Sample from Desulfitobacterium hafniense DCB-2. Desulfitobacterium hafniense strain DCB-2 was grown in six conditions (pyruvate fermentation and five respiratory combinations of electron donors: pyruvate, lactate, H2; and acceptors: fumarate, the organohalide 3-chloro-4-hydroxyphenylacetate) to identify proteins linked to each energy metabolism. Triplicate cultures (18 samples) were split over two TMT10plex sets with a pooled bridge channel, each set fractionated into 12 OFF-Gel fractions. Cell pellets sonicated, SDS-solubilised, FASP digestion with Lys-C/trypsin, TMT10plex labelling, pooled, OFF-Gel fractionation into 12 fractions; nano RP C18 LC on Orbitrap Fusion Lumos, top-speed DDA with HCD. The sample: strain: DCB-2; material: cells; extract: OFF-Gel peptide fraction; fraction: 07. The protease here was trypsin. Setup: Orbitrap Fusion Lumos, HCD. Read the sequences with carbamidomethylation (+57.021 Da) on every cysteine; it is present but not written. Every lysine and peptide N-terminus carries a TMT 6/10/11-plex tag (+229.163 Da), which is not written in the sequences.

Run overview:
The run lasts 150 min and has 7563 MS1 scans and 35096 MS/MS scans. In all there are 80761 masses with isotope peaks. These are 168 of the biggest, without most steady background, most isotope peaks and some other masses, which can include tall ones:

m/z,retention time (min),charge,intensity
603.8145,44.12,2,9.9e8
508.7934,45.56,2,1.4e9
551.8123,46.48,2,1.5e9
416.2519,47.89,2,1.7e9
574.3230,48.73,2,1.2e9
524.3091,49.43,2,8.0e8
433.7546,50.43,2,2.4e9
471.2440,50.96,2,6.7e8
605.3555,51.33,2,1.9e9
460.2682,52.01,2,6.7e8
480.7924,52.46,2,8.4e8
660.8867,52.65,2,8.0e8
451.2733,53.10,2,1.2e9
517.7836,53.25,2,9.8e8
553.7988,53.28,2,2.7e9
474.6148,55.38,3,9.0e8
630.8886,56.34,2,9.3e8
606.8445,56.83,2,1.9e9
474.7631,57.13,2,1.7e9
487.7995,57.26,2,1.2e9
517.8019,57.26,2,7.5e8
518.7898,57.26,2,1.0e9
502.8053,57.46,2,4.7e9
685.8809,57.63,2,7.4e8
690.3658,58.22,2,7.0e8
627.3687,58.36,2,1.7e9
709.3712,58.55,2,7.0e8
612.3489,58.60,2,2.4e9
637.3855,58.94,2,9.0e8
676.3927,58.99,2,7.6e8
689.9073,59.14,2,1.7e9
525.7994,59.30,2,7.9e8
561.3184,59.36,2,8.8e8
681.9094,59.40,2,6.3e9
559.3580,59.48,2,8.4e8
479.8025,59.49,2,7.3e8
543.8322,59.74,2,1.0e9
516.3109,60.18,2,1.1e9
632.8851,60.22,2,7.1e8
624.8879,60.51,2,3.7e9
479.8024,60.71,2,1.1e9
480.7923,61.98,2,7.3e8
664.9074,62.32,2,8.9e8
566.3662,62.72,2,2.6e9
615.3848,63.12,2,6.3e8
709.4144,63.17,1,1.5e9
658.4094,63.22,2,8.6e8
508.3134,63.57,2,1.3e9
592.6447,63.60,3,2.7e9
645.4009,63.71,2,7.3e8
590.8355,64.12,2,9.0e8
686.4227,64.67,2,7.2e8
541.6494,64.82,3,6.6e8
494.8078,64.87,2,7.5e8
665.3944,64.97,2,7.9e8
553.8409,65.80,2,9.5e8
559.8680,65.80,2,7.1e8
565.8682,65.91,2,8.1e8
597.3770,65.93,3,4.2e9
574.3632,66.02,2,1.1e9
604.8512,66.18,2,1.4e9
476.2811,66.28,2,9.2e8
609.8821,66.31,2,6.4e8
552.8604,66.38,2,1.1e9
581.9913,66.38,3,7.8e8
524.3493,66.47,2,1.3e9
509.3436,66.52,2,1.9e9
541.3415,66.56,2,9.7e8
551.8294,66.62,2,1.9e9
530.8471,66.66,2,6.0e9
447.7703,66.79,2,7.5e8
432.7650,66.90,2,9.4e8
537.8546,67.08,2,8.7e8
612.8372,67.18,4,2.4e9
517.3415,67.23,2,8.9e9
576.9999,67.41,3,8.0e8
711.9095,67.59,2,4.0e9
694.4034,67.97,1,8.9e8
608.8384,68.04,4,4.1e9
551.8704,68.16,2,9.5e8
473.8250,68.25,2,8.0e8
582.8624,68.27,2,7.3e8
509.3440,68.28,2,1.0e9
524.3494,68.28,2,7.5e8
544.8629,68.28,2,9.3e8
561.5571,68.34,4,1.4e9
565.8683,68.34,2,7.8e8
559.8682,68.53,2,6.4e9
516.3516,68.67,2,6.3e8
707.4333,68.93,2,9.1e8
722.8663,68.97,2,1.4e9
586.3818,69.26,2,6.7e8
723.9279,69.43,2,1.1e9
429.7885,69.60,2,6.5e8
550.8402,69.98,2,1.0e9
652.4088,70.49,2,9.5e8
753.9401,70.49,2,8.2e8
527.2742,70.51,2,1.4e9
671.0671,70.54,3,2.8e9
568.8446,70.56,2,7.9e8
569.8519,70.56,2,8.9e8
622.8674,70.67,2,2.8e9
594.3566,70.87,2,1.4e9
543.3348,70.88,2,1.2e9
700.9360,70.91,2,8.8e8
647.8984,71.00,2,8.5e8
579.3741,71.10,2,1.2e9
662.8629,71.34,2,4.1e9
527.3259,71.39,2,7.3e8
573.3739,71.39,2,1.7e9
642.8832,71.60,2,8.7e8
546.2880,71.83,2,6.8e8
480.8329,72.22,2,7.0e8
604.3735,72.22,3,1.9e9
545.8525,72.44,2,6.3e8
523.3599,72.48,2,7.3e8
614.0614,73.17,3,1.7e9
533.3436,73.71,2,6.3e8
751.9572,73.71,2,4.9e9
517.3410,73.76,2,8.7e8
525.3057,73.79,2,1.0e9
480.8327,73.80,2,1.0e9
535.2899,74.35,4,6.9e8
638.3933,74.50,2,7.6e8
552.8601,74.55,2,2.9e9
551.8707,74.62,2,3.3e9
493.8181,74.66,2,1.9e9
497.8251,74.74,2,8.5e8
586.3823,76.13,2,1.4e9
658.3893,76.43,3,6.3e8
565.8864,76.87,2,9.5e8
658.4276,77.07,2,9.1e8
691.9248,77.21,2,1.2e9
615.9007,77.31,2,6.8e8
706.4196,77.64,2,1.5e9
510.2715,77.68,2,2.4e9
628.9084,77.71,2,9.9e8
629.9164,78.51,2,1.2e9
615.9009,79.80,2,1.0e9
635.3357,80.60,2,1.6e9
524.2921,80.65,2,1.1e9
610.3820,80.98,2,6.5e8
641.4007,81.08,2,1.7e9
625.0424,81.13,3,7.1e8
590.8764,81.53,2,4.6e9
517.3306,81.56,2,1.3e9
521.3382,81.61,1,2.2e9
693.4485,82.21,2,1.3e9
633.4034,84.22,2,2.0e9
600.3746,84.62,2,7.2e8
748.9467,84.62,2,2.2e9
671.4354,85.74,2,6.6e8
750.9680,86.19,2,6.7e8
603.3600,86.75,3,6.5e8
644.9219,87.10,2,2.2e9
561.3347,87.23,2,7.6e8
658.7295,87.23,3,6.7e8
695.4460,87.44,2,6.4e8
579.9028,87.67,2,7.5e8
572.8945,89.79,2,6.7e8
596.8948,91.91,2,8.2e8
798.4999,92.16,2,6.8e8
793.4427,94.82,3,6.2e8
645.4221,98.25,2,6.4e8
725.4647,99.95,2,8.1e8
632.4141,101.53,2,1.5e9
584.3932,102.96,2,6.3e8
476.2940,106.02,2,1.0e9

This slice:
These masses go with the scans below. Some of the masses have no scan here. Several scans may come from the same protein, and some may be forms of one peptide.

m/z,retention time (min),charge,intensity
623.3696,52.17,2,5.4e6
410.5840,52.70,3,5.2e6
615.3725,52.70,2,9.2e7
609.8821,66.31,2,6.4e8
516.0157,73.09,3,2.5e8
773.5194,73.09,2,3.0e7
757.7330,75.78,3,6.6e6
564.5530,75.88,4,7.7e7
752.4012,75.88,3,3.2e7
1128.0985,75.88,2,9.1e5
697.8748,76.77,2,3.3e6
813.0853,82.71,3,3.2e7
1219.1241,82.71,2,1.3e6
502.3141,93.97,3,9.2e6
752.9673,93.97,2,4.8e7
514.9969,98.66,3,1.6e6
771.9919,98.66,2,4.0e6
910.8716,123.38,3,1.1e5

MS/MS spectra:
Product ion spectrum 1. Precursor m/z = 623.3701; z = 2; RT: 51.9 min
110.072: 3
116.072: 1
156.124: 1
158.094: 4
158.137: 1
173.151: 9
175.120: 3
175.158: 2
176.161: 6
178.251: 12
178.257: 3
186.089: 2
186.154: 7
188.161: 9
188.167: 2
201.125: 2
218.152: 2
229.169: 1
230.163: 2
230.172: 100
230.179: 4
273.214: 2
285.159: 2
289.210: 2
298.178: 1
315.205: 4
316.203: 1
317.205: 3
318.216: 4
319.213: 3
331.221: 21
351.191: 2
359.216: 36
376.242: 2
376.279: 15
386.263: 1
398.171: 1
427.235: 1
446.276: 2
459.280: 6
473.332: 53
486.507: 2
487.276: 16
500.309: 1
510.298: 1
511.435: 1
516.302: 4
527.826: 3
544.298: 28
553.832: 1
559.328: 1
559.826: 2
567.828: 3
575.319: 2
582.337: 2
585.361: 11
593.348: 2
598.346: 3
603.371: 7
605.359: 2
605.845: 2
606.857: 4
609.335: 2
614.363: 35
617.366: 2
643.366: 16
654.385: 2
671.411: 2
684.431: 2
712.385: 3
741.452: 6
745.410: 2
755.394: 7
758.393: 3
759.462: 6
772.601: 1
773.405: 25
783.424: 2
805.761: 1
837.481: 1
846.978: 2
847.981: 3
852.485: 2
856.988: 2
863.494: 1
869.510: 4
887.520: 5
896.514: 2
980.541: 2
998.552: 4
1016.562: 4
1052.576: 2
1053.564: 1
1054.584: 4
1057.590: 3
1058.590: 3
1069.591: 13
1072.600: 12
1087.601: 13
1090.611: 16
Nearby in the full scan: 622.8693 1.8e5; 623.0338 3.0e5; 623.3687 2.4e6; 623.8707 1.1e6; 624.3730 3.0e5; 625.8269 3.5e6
Possible peptides: not identified

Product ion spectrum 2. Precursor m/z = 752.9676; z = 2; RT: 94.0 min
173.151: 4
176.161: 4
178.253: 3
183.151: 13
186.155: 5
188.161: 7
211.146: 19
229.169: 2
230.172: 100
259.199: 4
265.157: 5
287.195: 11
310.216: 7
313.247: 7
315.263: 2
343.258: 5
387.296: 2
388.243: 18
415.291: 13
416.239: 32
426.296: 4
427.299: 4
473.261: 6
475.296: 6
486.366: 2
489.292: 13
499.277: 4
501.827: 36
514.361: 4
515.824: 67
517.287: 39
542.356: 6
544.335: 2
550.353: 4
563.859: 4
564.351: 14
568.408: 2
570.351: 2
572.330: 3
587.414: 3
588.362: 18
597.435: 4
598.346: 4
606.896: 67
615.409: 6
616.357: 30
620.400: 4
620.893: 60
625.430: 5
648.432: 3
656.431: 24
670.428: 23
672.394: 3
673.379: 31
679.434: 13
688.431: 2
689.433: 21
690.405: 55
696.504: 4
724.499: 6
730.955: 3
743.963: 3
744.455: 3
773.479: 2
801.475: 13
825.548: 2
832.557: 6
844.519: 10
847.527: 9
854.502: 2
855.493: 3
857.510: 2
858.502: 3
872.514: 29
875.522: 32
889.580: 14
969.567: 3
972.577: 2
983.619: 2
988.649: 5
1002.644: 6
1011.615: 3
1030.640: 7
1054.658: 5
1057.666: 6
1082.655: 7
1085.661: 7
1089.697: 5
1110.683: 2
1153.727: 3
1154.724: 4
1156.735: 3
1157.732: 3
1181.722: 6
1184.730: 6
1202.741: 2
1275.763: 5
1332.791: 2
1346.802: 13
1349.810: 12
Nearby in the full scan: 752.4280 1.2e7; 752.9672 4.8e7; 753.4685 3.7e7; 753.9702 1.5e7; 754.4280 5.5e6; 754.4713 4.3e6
Possible peptides:
#1 GETVGKPLVF [0.99]
Protein: Bifunctional protein FolD 2 (folD2, Q24UZ7)
Labelled peaks:
265.157,y2
475.296,y4
832.557,y5
889.580,y6
988.649,y7
1089.697,y8
287.195,b1
416.239,b2
517.287,b3
616.357,b4
673.379,b5
1030.640,b6
515.824,b6²⁺
564.351,b7²⁺
620.893,b8²⁺
670.428,b9²⁺
499.277,b3-H2O
598.346,b4-H2O
259.199,a1
388.243,a2
489.292,a3
588.362,a4
1002.644,a6
743.963,precursor-H2O²⁺
744.455,precursor-NH3²⁺
310.216,PLV internal
514.361,VGK internal
568.408,KPL internal
615.409,TVGK internal
625.430,GKPL internal
230.172,intact tag

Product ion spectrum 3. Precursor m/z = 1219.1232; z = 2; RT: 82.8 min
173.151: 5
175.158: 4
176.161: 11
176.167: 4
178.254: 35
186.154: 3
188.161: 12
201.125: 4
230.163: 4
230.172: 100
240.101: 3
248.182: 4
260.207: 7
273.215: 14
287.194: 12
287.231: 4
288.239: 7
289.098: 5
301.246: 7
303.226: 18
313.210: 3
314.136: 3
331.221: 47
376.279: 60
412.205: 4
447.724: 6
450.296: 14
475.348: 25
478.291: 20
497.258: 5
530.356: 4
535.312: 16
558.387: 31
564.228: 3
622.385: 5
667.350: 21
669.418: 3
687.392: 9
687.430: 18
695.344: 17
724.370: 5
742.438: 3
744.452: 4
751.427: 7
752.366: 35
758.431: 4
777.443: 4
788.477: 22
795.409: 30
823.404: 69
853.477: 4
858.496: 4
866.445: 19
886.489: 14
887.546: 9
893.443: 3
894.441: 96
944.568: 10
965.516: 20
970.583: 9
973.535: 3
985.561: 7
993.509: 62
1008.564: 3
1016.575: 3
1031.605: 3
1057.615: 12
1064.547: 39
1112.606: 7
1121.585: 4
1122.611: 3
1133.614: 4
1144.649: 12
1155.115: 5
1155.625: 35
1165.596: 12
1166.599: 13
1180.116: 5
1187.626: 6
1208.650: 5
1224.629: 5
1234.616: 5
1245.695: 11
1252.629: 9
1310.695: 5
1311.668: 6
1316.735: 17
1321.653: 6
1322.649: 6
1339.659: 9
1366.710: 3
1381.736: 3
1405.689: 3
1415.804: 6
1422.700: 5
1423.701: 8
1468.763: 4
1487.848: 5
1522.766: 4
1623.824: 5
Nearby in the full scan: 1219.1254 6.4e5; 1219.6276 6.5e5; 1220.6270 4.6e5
Possible peptides:
#1 TFGCGAAVATSSM[+15.9949]VTEM[+15.9949]VK [0.99]
Protein: FeS cluster assembly scaffold protein NifU (Dhaf_3580, B8FQR0)
Labelled peaks:
376.279,y1
475.348,y2
622.385,y3
751.427,y4
331.221,b1
478.291,b2
535.312,b3
695.344,b4
752.366,b5
823.404,b6
894.441,b7
993.509,b8
1064.547,b9
1165.596,b10
1252.629,b11
1339.659,b12
558.387,y3-CH4SO
687.430,y4-CH4SO
788.477,y5-CH4SO
887.546,y6-CH4SO
1208.650,y9-CH4SO
1234.616,b11-H2O
1321.653,b12-H2O
1422.700,b13-CH4SO
303.226,a1
450.296,a2
667.350,a4
724.370,a5
795.409,a6
866.445,a7
965.516,a8
1224.629,a11
1311.668,a12
201.125,VT internal
289.098,CGA internal
230.172,intact tag
1166.599,b10 iso1
1322.649,b12-H2O iso1
1423.701,b13-CH4SO iso1

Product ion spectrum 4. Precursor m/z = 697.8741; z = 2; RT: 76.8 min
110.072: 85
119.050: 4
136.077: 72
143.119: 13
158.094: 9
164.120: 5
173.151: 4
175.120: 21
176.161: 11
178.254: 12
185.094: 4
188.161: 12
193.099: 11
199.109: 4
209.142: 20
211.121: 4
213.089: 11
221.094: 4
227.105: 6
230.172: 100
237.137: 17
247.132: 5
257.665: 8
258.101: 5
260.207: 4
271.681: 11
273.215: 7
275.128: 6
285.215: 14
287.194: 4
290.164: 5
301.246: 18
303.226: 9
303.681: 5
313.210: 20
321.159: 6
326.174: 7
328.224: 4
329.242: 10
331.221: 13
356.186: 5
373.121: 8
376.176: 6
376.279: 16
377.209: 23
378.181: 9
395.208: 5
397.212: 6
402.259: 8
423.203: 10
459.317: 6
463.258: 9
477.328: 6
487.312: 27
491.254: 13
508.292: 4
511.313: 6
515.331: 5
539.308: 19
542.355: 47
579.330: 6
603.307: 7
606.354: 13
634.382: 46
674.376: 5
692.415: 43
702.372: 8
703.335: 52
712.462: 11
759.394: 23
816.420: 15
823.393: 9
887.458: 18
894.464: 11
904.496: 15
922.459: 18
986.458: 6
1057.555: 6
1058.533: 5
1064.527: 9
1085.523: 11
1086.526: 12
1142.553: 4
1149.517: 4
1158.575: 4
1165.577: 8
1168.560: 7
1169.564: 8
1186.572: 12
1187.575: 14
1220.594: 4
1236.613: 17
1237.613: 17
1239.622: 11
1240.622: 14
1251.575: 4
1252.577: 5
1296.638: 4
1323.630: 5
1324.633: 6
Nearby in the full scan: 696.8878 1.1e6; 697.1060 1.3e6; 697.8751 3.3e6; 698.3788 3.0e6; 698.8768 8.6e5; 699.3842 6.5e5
Possible peptides:
#1 TCPDIALGYR [0.99]
Protein: Formylmethanofuran dehydrogenase subunit E region (Dhaf_2992, B8FYU2)
Labelled peaks:
175.120,y1
395.208,y3
508.292,y4
579.330,y5
692.415,y6
904.496,y8
1064.527,y9
331.221,b1
491.254,b2
703.335,b4
816.420,b5
887.458,b6
1057.555,b8
158.094,y1-NH3
321.159,y2-NH3
378.181,y3-NH3
303.226,a1
463.258,a2
326.174,PDI internal
373.121,CPD internal
397.212,PDIA internal
136.077,Y immonium
230.172,intact tag

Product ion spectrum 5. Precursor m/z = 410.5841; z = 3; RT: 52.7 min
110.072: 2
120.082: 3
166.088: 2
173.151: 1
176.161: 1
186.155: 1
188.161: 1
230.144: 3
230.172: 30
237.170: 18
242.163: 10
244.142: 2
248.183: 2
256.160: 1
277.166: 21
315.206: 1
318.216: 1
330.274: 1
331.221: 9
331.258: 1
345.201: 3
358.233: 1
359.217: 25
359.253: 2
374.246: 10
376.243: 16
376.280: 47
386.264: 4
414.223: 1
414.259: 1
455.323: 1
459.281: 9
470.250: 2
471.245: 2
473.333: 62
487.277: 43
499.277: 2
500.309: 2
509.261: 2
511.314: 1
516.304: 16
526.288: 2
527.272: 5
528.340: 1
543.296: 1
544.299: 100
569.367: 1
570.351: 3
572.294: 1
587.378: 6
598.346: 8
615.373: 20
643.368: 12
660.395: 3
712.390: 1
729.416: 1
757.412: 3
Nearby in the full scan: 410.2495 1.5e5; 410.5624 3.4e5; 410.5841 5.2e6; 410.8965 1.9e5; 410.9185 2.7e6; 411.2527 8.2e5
Possible peptides:
#1 EQGVNPK [0.99]
Protein: Bifunctional protein FolD 2 (folD2, Q24UZ7)
Labelled peaks:
376.280,y1
473.333,y2
237.170,y2²⁺
587.378,y3
359.217,b1
487.277,b2
544.299,b3
643.368,b4
757.412,b5
359.253,y1-NH3
455.323,y2-H2O
569.367,y3-H2O
570.351,y3-NH3
470.250,b2-NH3
526.288,b3-H2O
527.272,b3-NH3
331.221,a1
459.281,a2
516.304,a3
729.416,a5
615.373,precursor²⁺
230.172,intact tag

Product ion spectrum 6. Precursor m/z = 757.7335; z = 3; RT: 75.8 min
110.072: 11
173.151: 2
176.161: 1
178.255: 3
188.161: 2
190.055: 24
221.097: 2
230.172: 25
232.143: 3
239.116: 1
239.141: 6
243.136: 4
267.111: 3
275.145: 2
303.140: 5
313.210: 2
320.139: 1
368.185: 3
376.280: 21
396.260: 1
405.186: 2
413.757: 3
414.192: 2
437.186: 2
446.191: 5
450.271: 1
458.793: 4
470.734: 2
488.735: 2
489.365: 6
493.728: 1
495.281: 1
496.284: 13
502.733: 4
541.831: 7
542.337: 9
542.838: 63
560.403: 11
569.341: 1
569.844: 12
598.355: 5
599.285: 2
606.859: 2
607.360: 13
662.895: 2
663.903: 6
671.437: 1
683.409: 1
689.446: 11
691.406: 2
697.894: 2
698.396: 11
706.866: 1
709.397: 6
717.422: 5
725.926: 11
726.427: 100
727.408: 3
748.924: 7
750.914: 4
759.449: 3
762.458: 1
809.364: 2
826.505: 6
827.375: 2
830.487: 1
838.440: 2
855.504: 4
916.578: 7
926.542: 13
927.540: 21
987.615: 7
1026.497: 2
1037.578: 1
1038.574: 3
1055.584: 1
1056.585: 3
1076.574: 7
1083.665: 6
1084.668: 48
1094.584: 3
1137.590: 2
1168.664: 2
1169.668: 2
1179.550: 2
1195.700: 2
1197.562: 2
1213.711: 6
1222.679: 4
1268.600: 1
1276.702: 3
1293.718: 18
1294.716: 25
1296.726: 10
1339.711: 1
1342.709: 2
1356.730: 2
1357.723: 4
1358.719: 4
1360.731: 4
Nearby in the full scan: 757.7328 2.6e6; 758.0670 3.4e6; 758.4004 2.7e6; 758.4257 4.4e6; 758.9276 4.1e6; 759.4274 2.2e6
Possible peptides:
#1 M[+15.9949]H[+15.9949]CSNLAADALHEAIK [0.40]
Protein: FeS cluster assembly scaffold protein NifU (Dhaf_3580, B8FQR0), if the peptide is right
Labelled peaks:
376.280,y1
489.365,y2
560.403,y3
689.446,y4
826.505,y5
413.757,y5²⁺
446.191,b5²⁺
502.733,b6²⁺
671.437,y4-H2O
827.375,b5-CH4SO
437.186,b5-H2O²⁺
493.728,b6-H2O²⁺
1197.562,b9-CH4SO
1268.600,b10-CH4SO
110.072,H immonium
230.172,intact tag

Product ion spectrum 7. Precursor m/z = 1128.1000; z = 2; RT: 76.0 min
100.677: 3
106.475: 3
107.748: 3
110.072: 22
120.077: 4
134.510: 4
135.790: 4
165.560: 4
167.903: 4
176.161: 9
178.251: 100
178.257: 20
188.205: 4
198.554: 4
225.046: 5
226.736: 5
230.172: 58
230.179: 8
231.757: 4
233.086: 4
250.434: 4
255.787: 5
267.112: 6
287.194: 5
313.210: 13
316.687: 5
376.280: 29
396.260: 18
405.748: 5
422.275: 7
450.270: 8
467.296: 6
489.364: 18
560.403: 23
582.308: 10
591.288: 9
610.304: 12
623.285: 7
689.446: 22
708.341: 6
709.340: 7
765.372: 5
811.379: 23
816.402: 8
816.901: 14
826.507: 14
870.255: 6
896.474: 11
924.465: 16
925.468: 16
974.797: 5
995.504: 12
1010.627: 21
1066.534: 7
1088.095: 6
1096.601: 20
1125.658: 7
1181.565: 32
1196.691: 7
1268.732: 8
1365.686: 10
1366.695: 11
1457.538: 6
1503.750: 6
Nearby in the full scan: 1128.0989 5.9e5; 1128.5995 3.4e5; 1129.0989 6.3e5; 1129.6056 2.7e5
Possible peptides:
#1 M[+15.9949]HCSNLAADALHEAIK [0.99]
Protein: FeS cluster assembly scaffold protein NifU (Dhaf_3580, B8FQR0)
Labelled peaks:
376.280,y1
489.364,y2
560.403,y3
689.446,y4
826.507,y5
1010.627,y7
1125.658,y8
1196.691,y9
623.285,b9²⁺
450.270,b2-CH4SO
610.304,b3-CH4SO
811.379,b5-CH4SO
924.465,b6-CH4SO
995.504,b7-CH4SO
1066.534,b8-CH4SO
1181.565,b9-CH4SO
1365.686,b11-CH4SO
110.072,H immonium
230.172,intact tag
925.468,b6-CH4SO iso1
1366.695,b11-CH4SO iso1

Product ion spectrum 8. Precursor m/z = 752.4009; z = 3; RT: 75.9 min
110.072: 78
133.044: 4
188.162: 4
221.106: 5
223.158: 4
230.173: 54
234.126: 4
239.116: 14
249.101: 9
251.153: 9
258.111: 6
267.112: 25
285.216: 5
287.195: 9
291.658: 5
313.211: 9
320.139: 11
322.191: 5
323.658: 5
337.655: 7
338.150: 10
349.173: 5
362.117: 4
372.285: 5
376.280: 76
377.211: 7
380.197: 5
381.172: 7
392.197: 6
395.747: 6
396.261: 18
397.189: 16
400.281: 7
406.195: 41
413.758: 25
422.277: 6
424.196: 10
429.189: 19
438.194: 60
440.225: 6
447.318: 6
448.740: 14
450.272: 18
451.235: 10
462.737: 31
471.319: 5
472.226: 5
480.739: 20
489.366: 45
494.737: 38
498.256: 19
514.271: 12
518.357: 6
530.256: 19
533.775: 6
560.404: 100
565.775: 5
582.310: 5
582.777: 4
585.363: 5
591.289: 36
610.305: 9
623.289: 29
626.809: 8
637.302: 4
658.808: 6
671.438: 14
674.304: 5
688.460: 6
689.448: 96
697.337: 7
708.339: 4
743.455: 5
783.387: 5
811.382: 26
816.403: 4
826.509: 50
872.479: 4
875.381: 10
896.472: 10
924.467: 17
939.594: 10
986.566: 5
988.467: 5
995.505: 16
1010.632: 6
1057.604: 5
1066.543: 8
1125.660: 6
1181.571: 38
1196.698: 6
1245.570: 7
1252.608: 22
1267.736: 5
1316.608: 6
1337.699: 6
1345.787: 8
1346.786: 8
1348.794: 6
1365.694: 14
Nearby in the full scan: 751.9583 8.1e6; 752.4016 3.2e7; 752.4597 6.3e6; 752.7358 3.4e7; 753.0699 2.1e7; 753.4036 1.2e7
Same neutral mass as scan 7, in a different charge state and at about the same time. Recurring here: that scan's y1, y2, y3, y4, y5, y7, y8 and y9.
Possible peptides:
#1 M[+15.9949]HCSNLAADALHEAIK [0.99]
Protein: FeS cluster assembly scaffold protein NifU (Dhaf_3580, B8FQR0)
Labelled peaks:
376.280,y1
489.366,y2
560.404,y3
689.448,y4
826.509,y5
413.758,y5²⁺
939.594,y6
1010.632,y7
1125.660,y8
1196.698,y9
1267.736,y10
377.211,b1
514.271,b2
674.304,b3
337.655,b3²⁺
381.172,b4²⁺
875.381,b5
438.194,b5²⁺
988.467,b6
494.737,b6²⁺
530.256,b7²⁺
565.775,b8²⁺
1245.570,b9
623.289,b9²⁺
1316.608,b10
658.808,b10²⁺
671.438,y4-H2O
450.272,b2-CH4SO
610.305,b3-CH4SO
697.337,b4-CH4SO
811.382,b5-CH4SO
429.189,b5-H2O²⁺
924.467,b6-CH4SO
995.505,b7-CH4SO
1066.543,b8-CH4SO
1181.571,b9-CH4SO
1252.608,b10-CH4SO
1365.694,b11-CH4SO
223.158,LH-CO internal
239.116,HE-CO internal
249.101,HE-H2O internal
251.153,LH internal
258.111,AAD internal
267.112,HE internal
320.139,HEA-H2O internal
322.191,ALH internal
338.150,HEA internal
362.117,CSN internal
380.197,LHE internal
451.235,ALHE internal
110.072,H immonium
133.044,C(cam) immonium
230.173,intact tag
Looks chimeric with: GLANTEGLAAK/2 at m/z 751.96, with b2 400.281, y2 447.318, b3 471.319, y3 518.357, b4 585.363, y5 688.460, b7 872.479

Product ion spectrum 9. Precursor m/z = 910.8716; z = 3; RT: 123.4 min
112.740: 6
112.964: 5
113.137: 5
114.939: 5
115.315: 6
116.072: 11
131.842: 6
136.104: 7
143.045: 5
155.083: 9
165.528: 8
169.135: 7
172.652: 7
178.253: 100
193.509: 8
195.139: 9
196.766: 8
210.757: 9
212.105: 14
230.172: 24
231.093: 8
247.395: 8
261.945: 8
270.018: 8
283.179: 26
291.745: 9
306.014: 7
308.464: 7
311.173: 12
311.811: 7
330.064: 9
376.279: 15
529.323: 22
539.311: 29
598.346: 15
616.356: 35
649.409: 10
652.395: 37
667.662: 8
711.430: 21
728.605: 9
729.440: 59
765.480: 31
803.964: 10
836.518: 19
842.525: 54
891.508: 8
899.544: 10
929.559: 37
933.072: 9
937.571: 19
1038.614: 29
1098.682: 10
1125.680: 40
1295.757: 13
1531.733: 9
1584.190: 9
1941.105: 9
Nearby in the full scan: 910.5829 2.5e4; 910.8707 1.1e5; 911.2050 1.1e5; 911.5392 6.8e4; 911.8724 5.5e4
Possible peptides:
#1 EVASLISPVPGGVGSLTTALIM[+31.9898]K [0.90]
Protein: Bifunctional protein FolD 2 (folD2, Q24UZ7)
Labelled peaks:
376.279,y1
539.311,y2
652.395,y3
765.480,y4
836.518,y5
937.571,y6
1038.614,y7
1295.757,y10
529.323,b3
616.356,b4
729.440,b5
842.525,b6
929.559,b7
1125.680,b9
598.346,b4-H2O
711.430,b5-H2O
155.083,PG internal
212.105,PGG internal
311.173,VPGG internal
230.172,intact tag

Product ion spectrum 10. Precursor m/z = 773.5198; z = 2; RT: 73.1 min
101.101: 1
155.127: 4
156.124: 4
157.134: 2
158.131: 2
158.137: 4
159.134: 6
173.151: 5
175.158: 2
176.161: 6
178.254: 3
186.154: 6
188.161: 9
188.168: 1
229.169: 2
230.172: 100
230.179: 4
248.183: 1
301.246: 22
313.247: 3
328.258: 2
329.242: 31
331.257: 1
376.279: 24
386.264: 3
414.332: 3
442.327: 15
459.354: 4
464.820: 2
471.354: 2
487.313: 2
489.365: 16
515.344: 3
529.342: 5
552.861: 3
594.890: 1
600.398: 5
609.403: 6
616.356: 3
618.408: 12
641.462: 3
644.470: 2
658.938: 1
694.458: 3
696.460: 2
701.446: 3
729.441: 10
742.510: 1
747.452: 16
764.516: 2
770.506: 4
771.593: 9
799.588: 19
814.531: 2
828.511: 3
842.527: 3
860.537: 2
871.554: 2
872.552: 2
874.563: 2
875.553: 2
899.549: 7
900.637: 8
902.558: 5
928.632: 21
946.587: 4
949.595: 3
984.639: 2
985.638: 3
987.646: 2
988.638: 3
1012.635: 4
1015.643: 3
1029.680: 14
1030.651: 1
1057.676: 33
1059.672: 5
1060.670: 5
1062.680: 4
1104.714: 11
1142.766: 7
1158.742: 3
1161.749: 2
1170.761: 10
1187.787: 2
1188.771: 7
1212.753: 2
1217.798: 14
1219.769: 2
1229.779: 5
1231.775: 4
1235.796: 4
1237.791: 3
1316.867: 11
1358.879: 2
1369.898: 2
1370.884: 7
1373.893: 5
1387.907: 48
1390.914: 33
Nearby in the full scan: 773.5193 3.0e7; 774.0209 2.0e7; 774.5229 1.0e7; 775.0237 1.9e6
Possible peptides:
#1 VLKEEIK [0.99]
Protein: Bifunctional protein FolD 2 (folD2, Q24UZ7)
Labelled peaks:
376.279,y1
489.365,y2
618.408,y3
747.452,y4
1104.714,y5
552.861,y5²⁺
1217.798,y6
609.403,y6²⁺
329.242,b1
442.327,b2
799.588,b3
928.632,b4
464.820,b4²⁺
1057.676,b5
529.342,b5²⁺
1170.761,b6
471.354,y2-H2O
600.398,y3-H2O
729.441,y4-H2O
301.246,a1
414.332,a2
771.593,a3
900.637,a4
1029.680,a5
1142.766,a6
764.516,precursor-H2O²⁺
616.356,KEE internal
230.172,intact tag

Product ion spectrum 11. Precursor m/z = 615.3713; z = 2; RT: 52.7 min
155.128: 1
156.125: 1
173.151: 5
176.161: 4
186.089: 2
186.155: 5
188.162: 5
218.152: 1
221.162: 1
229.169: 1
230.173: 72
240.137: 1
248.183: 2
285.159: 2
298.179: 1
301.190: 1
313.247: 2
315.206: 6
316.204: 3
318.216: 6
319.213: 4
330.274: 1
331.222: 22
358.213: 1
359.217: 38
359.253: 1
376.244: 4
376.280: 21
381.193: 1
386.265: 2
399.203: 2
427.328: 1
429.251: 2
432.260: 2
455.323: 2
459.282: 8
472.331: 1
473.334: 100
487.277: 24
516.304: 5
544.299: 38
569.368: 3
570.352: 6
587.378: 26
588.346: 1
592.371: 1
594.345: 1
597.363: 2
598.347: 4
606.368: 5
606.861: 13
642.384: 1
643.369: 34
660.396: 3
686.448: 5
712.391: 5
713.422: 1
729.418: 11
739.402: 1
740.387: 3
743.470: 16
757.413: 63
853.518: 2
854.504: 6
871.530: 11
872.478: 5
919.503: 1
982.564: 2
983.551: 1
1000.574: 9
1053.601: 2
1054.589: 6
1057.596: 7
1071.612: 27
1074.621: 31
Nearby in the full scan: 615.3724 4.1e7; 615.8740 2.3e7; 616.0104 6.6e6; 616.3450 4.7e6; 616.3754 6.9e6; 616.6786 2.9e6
Same neutral mass as scan 5, in a different charge state and at about the same time. The peaks in common include scan 5's b1, b2, b3, b4, b5, y1, y2 and y3.
Possible peptides:
#1 EQGVNPK [0.99]
Protein: Bifunctional protein FolD 2 (folD2, Q24UZ7)
Labelled peaks:
376.280,y1
473.334,y2
587.378,y3
686.448,y4
743.470,y5
871.530,y6
359.217,b1
487.277,b2
544.299,b3
643.369,b4
757.413,b5
359.253,y1-NH3
455.323,y2-H2O
569.368,y3-H2O
570.352,y3-NH3
854.504,y6-NH3
739.402,b5-H2O
740.387,b5-NH3
331.222,a1
459.282,a2
516.304,a3
729.418,a5
606.368,precursor-H2O²⁺
606.861,precursor-NH3²⁺
186.089,QG internal
285.159,QGV internal
399.203,QGVN internal
230.173,intact tag

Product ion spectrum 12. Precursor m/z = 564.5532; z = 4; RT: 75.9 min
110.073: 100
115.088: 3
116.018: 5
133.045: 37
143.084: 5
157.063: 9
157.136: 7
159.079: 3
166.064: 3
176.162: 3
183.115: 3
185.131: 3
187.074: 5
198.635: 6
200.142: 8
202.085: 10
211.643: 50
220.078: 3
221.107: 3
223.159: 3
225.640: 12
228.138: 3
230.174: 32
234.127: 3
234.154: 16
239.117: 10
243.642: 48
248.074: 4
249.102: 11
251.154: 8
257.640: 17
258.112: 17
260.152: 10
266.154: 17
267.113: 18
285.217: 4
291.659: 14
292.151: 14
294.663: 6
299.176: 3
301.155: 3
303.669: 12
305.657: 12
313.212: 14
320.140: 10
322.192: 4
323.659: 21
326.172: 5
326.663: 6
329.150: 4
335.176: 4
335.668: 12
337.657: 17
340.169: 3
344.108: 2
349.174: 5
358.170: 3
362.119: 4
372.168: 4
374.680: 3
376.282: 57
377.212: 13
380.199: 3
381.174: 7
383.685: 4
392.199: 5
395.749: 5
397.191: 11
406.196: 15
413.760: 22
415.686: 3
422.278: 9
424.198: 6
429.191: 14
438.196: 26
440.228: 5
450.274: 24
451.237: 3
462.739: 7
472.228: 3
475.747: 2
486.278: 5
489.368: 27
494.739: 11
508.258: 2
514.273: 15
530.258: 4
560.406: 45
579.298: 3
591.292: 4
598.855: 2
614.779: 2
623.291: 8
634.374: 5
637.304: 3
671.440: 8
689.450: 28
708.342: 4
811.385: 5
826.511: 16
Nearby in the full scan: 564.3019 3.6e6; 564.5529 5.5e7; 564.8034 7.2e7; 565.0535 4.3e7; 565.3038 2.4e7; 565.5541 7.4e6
The same neutral mass as scan 7, at another charge and at about the same time. Shared peaks include scan 7's b9²⁺, y1, y2, y3, y4 and y5.
Possible peptides:
#1 M[+15.9949]HCSNLAADALHEAIK [0.99]
Protein: FeS cluster assembly scaffold protein NifU (Dhaf_3580, B8FQR0)
Labelled peaks:
376.282,y1
489.368,y2
560.406,y3
689.450,y4
826.511,y5
413.760,y5²⁺
598.855,y9²⁺
634.374,y10²⁺
377.212,b1
514.273,b2
257.640,b2²⁺
337.657,b3²⁺
381.174,b4²⁺
438.196,b5²⁺
494.739,b6²⁺
530.258,b7²⁺
623.291,b9²⁺
671.440,y4-H2O
450.274,b2-CH4SO
372.168,b4-H2O²⁺
811.385,b5-CH4SO
429.191,b5-H2O²⁺
614.779,b9-NH3²⁺
486.278,a2
115.088,AA-CO internal
143.084,AA internal
157.136,LA-CO internal
159.079,AD-CO internal
185.131,LA internal
187.074,AD internal
200.142,NL-CO internal
202.085,SN internal
220.078,CS-CO internal
223.159,LH-CO internal
228.138,NL internal
239.117,HE-CO internal
248.074,CS internal
249.102,HE-H2O internal
251.154,LH internal
258.112,AAD internal
267.113,HE internal
299.176,NLA internal
322.192,ALH internal
329.150,AADA internal
344.108,CSN-H2O internal
362.119,CSN internal
380.199,LHE internal
451.237,ALHE internal
110.073,H immonium
133.045,C(cam) immonium
230.174,intact tag

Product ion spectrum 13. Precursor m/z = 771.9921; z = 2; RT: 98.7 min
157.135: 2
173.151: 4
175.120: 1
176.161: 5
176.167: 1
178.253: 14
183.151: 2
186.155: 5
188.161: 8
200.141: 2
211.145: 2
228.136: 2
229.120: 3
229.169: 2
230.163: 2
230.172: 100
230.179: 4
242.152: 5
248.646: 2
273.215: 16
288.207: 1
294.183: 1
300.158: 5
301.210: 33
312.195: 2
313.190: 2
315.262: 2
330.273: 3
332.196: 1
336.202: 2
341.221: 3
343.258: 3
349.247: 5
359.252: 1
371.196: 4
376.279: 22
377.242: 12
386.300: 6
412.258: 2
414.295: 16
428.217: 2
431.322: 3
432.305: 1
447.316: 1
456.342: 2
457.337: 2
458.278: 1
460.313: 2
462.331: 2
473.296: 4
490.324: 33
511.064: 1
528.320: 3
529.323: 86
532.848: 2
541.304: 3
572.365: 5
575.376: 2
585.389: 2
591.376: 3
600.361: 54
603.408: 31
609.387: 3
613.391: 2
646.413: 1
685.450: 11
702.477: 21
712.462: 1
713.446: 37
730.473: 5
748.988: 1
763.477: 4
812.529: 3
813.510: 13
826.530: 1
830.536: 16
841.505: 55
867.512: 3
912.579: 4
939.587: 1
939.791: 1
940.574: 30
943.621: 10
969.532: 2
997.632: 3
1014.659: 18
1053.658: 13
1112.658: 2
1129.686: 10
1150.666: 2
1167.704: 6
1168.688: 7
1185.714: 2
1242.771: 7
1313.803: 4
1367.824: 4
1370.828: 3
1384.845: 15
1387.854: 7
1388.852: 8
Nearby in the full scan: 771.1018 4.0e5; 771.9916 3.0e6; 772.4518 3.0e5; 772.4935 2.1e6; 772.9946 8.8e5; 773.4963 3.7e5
Possible peptides:
#1 ALDAIQVLNK [0.99]
Protein: Formylmethanofuran dehydrogenase subunit E region (Dhaf_2992, B8FYU2)
Labelled peaks:
376.279,y1
490.324,y2
603.408,y3
702.477,y4
830.536,y5
943.621,y6
1014.659,y7
1129.686,y8
1242.771,y9
301.210,b1
414.295,b2
529.323,b3
600.361,b4
713.446,b5
841.505,b6
940.574,b7
1053.658,b8
1167.704,b9
359.252,y1-NH3
473.296,y2-NH3
685.450,y4-NH3
813.510,y5-NH3
997.632,y7-NH3
1112.658,y8-NH3
273.215,a1
386.300,a2
572.365,a4
912.579,a7
763.477,precursor-NH3²⁺
200.141,QV-CO internal
228.136,QV internal
229.120,LD internal
242.152,IQ internal
300.158,LDA internal
313.190,AIQ internal
341.221,IQV internal
412.258,AIQV internal
428.217,DAIQ internal
230.172,intact tag

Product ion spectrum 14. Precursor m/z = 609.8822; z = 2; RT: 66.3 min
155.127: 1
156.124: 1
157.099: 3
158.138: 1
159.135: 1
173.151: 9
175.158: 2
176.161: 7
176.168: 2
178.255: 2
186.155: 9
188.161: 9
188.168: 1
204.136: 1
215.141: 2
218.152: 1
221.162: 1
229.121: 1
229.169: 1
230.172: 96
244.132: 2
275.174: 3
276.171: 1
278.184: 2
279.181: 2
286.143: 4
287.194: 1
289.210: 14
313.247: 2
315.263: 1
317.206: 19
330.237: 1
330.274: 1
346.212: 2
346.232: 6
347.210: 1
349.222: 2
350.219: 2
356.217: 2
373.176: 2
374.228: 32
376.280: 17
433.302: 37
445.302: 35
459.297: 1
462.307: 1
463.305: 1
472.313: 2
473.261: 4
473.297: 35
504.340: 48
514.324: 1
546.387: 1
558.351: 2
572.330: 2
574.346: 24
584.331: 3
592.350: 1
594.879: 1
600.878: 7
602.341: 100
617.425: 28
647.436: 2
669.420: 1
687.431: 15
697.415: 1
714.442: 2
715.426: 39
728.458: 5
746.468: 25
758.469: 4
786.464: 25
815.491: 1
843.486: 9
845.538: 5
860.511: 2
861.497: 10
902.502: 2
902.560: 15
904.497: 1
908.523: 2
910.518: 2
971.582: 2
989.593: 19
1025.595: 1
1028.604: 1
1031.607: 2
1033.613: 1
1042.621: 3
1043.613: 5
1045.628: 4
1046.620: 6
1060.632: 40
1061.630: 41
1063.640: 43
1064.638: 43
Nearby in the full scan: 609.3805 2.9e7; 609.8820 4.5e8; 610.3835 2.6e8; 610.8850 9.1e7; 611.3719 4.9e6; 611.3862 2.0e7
Possible peptides:
#1 SGVEIAGK [0.99]
Protein: Bifunctional protein FolD 2 (folD2, Q24UZ7)
Labelled peaks:
376.280,y1
433.302,y2
504.340,y3
617.425,y4
746.468,y5
845.538,y6
902.560,y7
317.206,b1
374.228,b2
473.297,b3
602.341,b4
715.426,b5
786.464,b6
843.486,b7
728.458,y5-H2O
356.217,b2-H2O
584.331,b4-H2O
697.415,b5-H2O
289.210,a1
346.232,a2
445.302,a3
574.346,a4
687.431,a5
758.469,a6
815.491,a7
600.878,precursor-H2O²⁺
157.099,GV internal
229.121,VE internal
286.143,GVE internal
230.172,intact tag

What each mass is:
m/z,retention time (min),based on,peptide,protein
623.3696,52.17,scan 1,unassigned,-
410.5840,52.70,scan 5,EQGVNPK,folD2
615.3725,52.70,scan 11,EQGVNPK,folD2
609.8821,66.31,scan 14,SGVEIAGK,folD2
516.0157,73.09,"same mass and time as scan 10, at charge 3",VLKEEIK,folD2
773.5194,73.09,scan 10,VLKEEIK,folD2
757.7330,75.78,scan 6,M[+15.9949]H[+15.9949]CSNLAADALHEAIK (only a guess),"FeS cluster assembly scaffold protein NifU (B8FQR0), if the peptide is right"
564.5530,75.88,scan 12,M[+15.9949]HCSNLAADALHEAIK,FeS cluster assembly scaffold protein NifU (B8FQR0)
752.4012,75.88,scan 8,M[+15.9949]HCSNLAADALHEAIK,FeS cluster assembly scaffold protein NifU (B8FQR0)
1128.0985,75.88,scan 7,M[+15.9949]HCSNLAADALHEAIK,FeS cluster assembly scaffold protein NifU (B8FQR0)
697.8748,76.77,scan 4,TCPDIALGYR,Formylmethanofuran dehydrogenase subunit E region (B8FYU2)
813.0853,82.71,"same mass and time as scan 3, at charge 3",TFGCGAAVATSSM[+15.9949]VTEM[+15.9949]VK,FeS cluster assembly scaffold protein NifU (B8FQR0)
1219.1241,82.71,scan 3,TFGCGAAVATSSM[+15.9949]VTEM[+15.9949]VK,FeS cluster assembly scaffold protein NifU (B8FQR0)
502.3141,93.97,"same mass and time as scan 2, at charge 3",GETVGKPLVF,folD2
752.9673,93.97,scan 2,GETVGKPLVF,folD2
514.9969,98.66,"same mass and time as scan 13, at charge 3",ALDAIQVLNK,Formylmethanofuran dehydrogenase subunit E region (B8FYU2)
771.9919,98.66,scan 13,ALDAIQVLNK,Formylmethanofuran dehydrogenase subunit E region (B8FYU2)
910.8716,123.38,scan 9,EVASLISPVPGGVGSLTTALIM[+31.9898]K,folD2

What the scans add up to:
- Scans 2, 5, 9, 10, 11 and 14: 5 peptides of Bifunctional protein FolD 2 (folD2, Q24UZ7). These scans cover residues 13-19, 27-33, 151-158, 166-175 and 248-270 of its 284 residues.
- Scans 3, 7, 8 and 12: 2 peptides of FeS cluster assembly scaffold protein NifU (Dhaf_3580, B8FQR0). These scans cover residues 55-73 and 100-115 of its 124 residues. Scan 6 may belong here too.
- Scans 4 and 13: 2 peptides of Formylmethanofuran dehydrogenase subunit E region (Dhaf_2992, B8FYU2). These scans cover residues 18-27 and 56-65 of its 152 residues.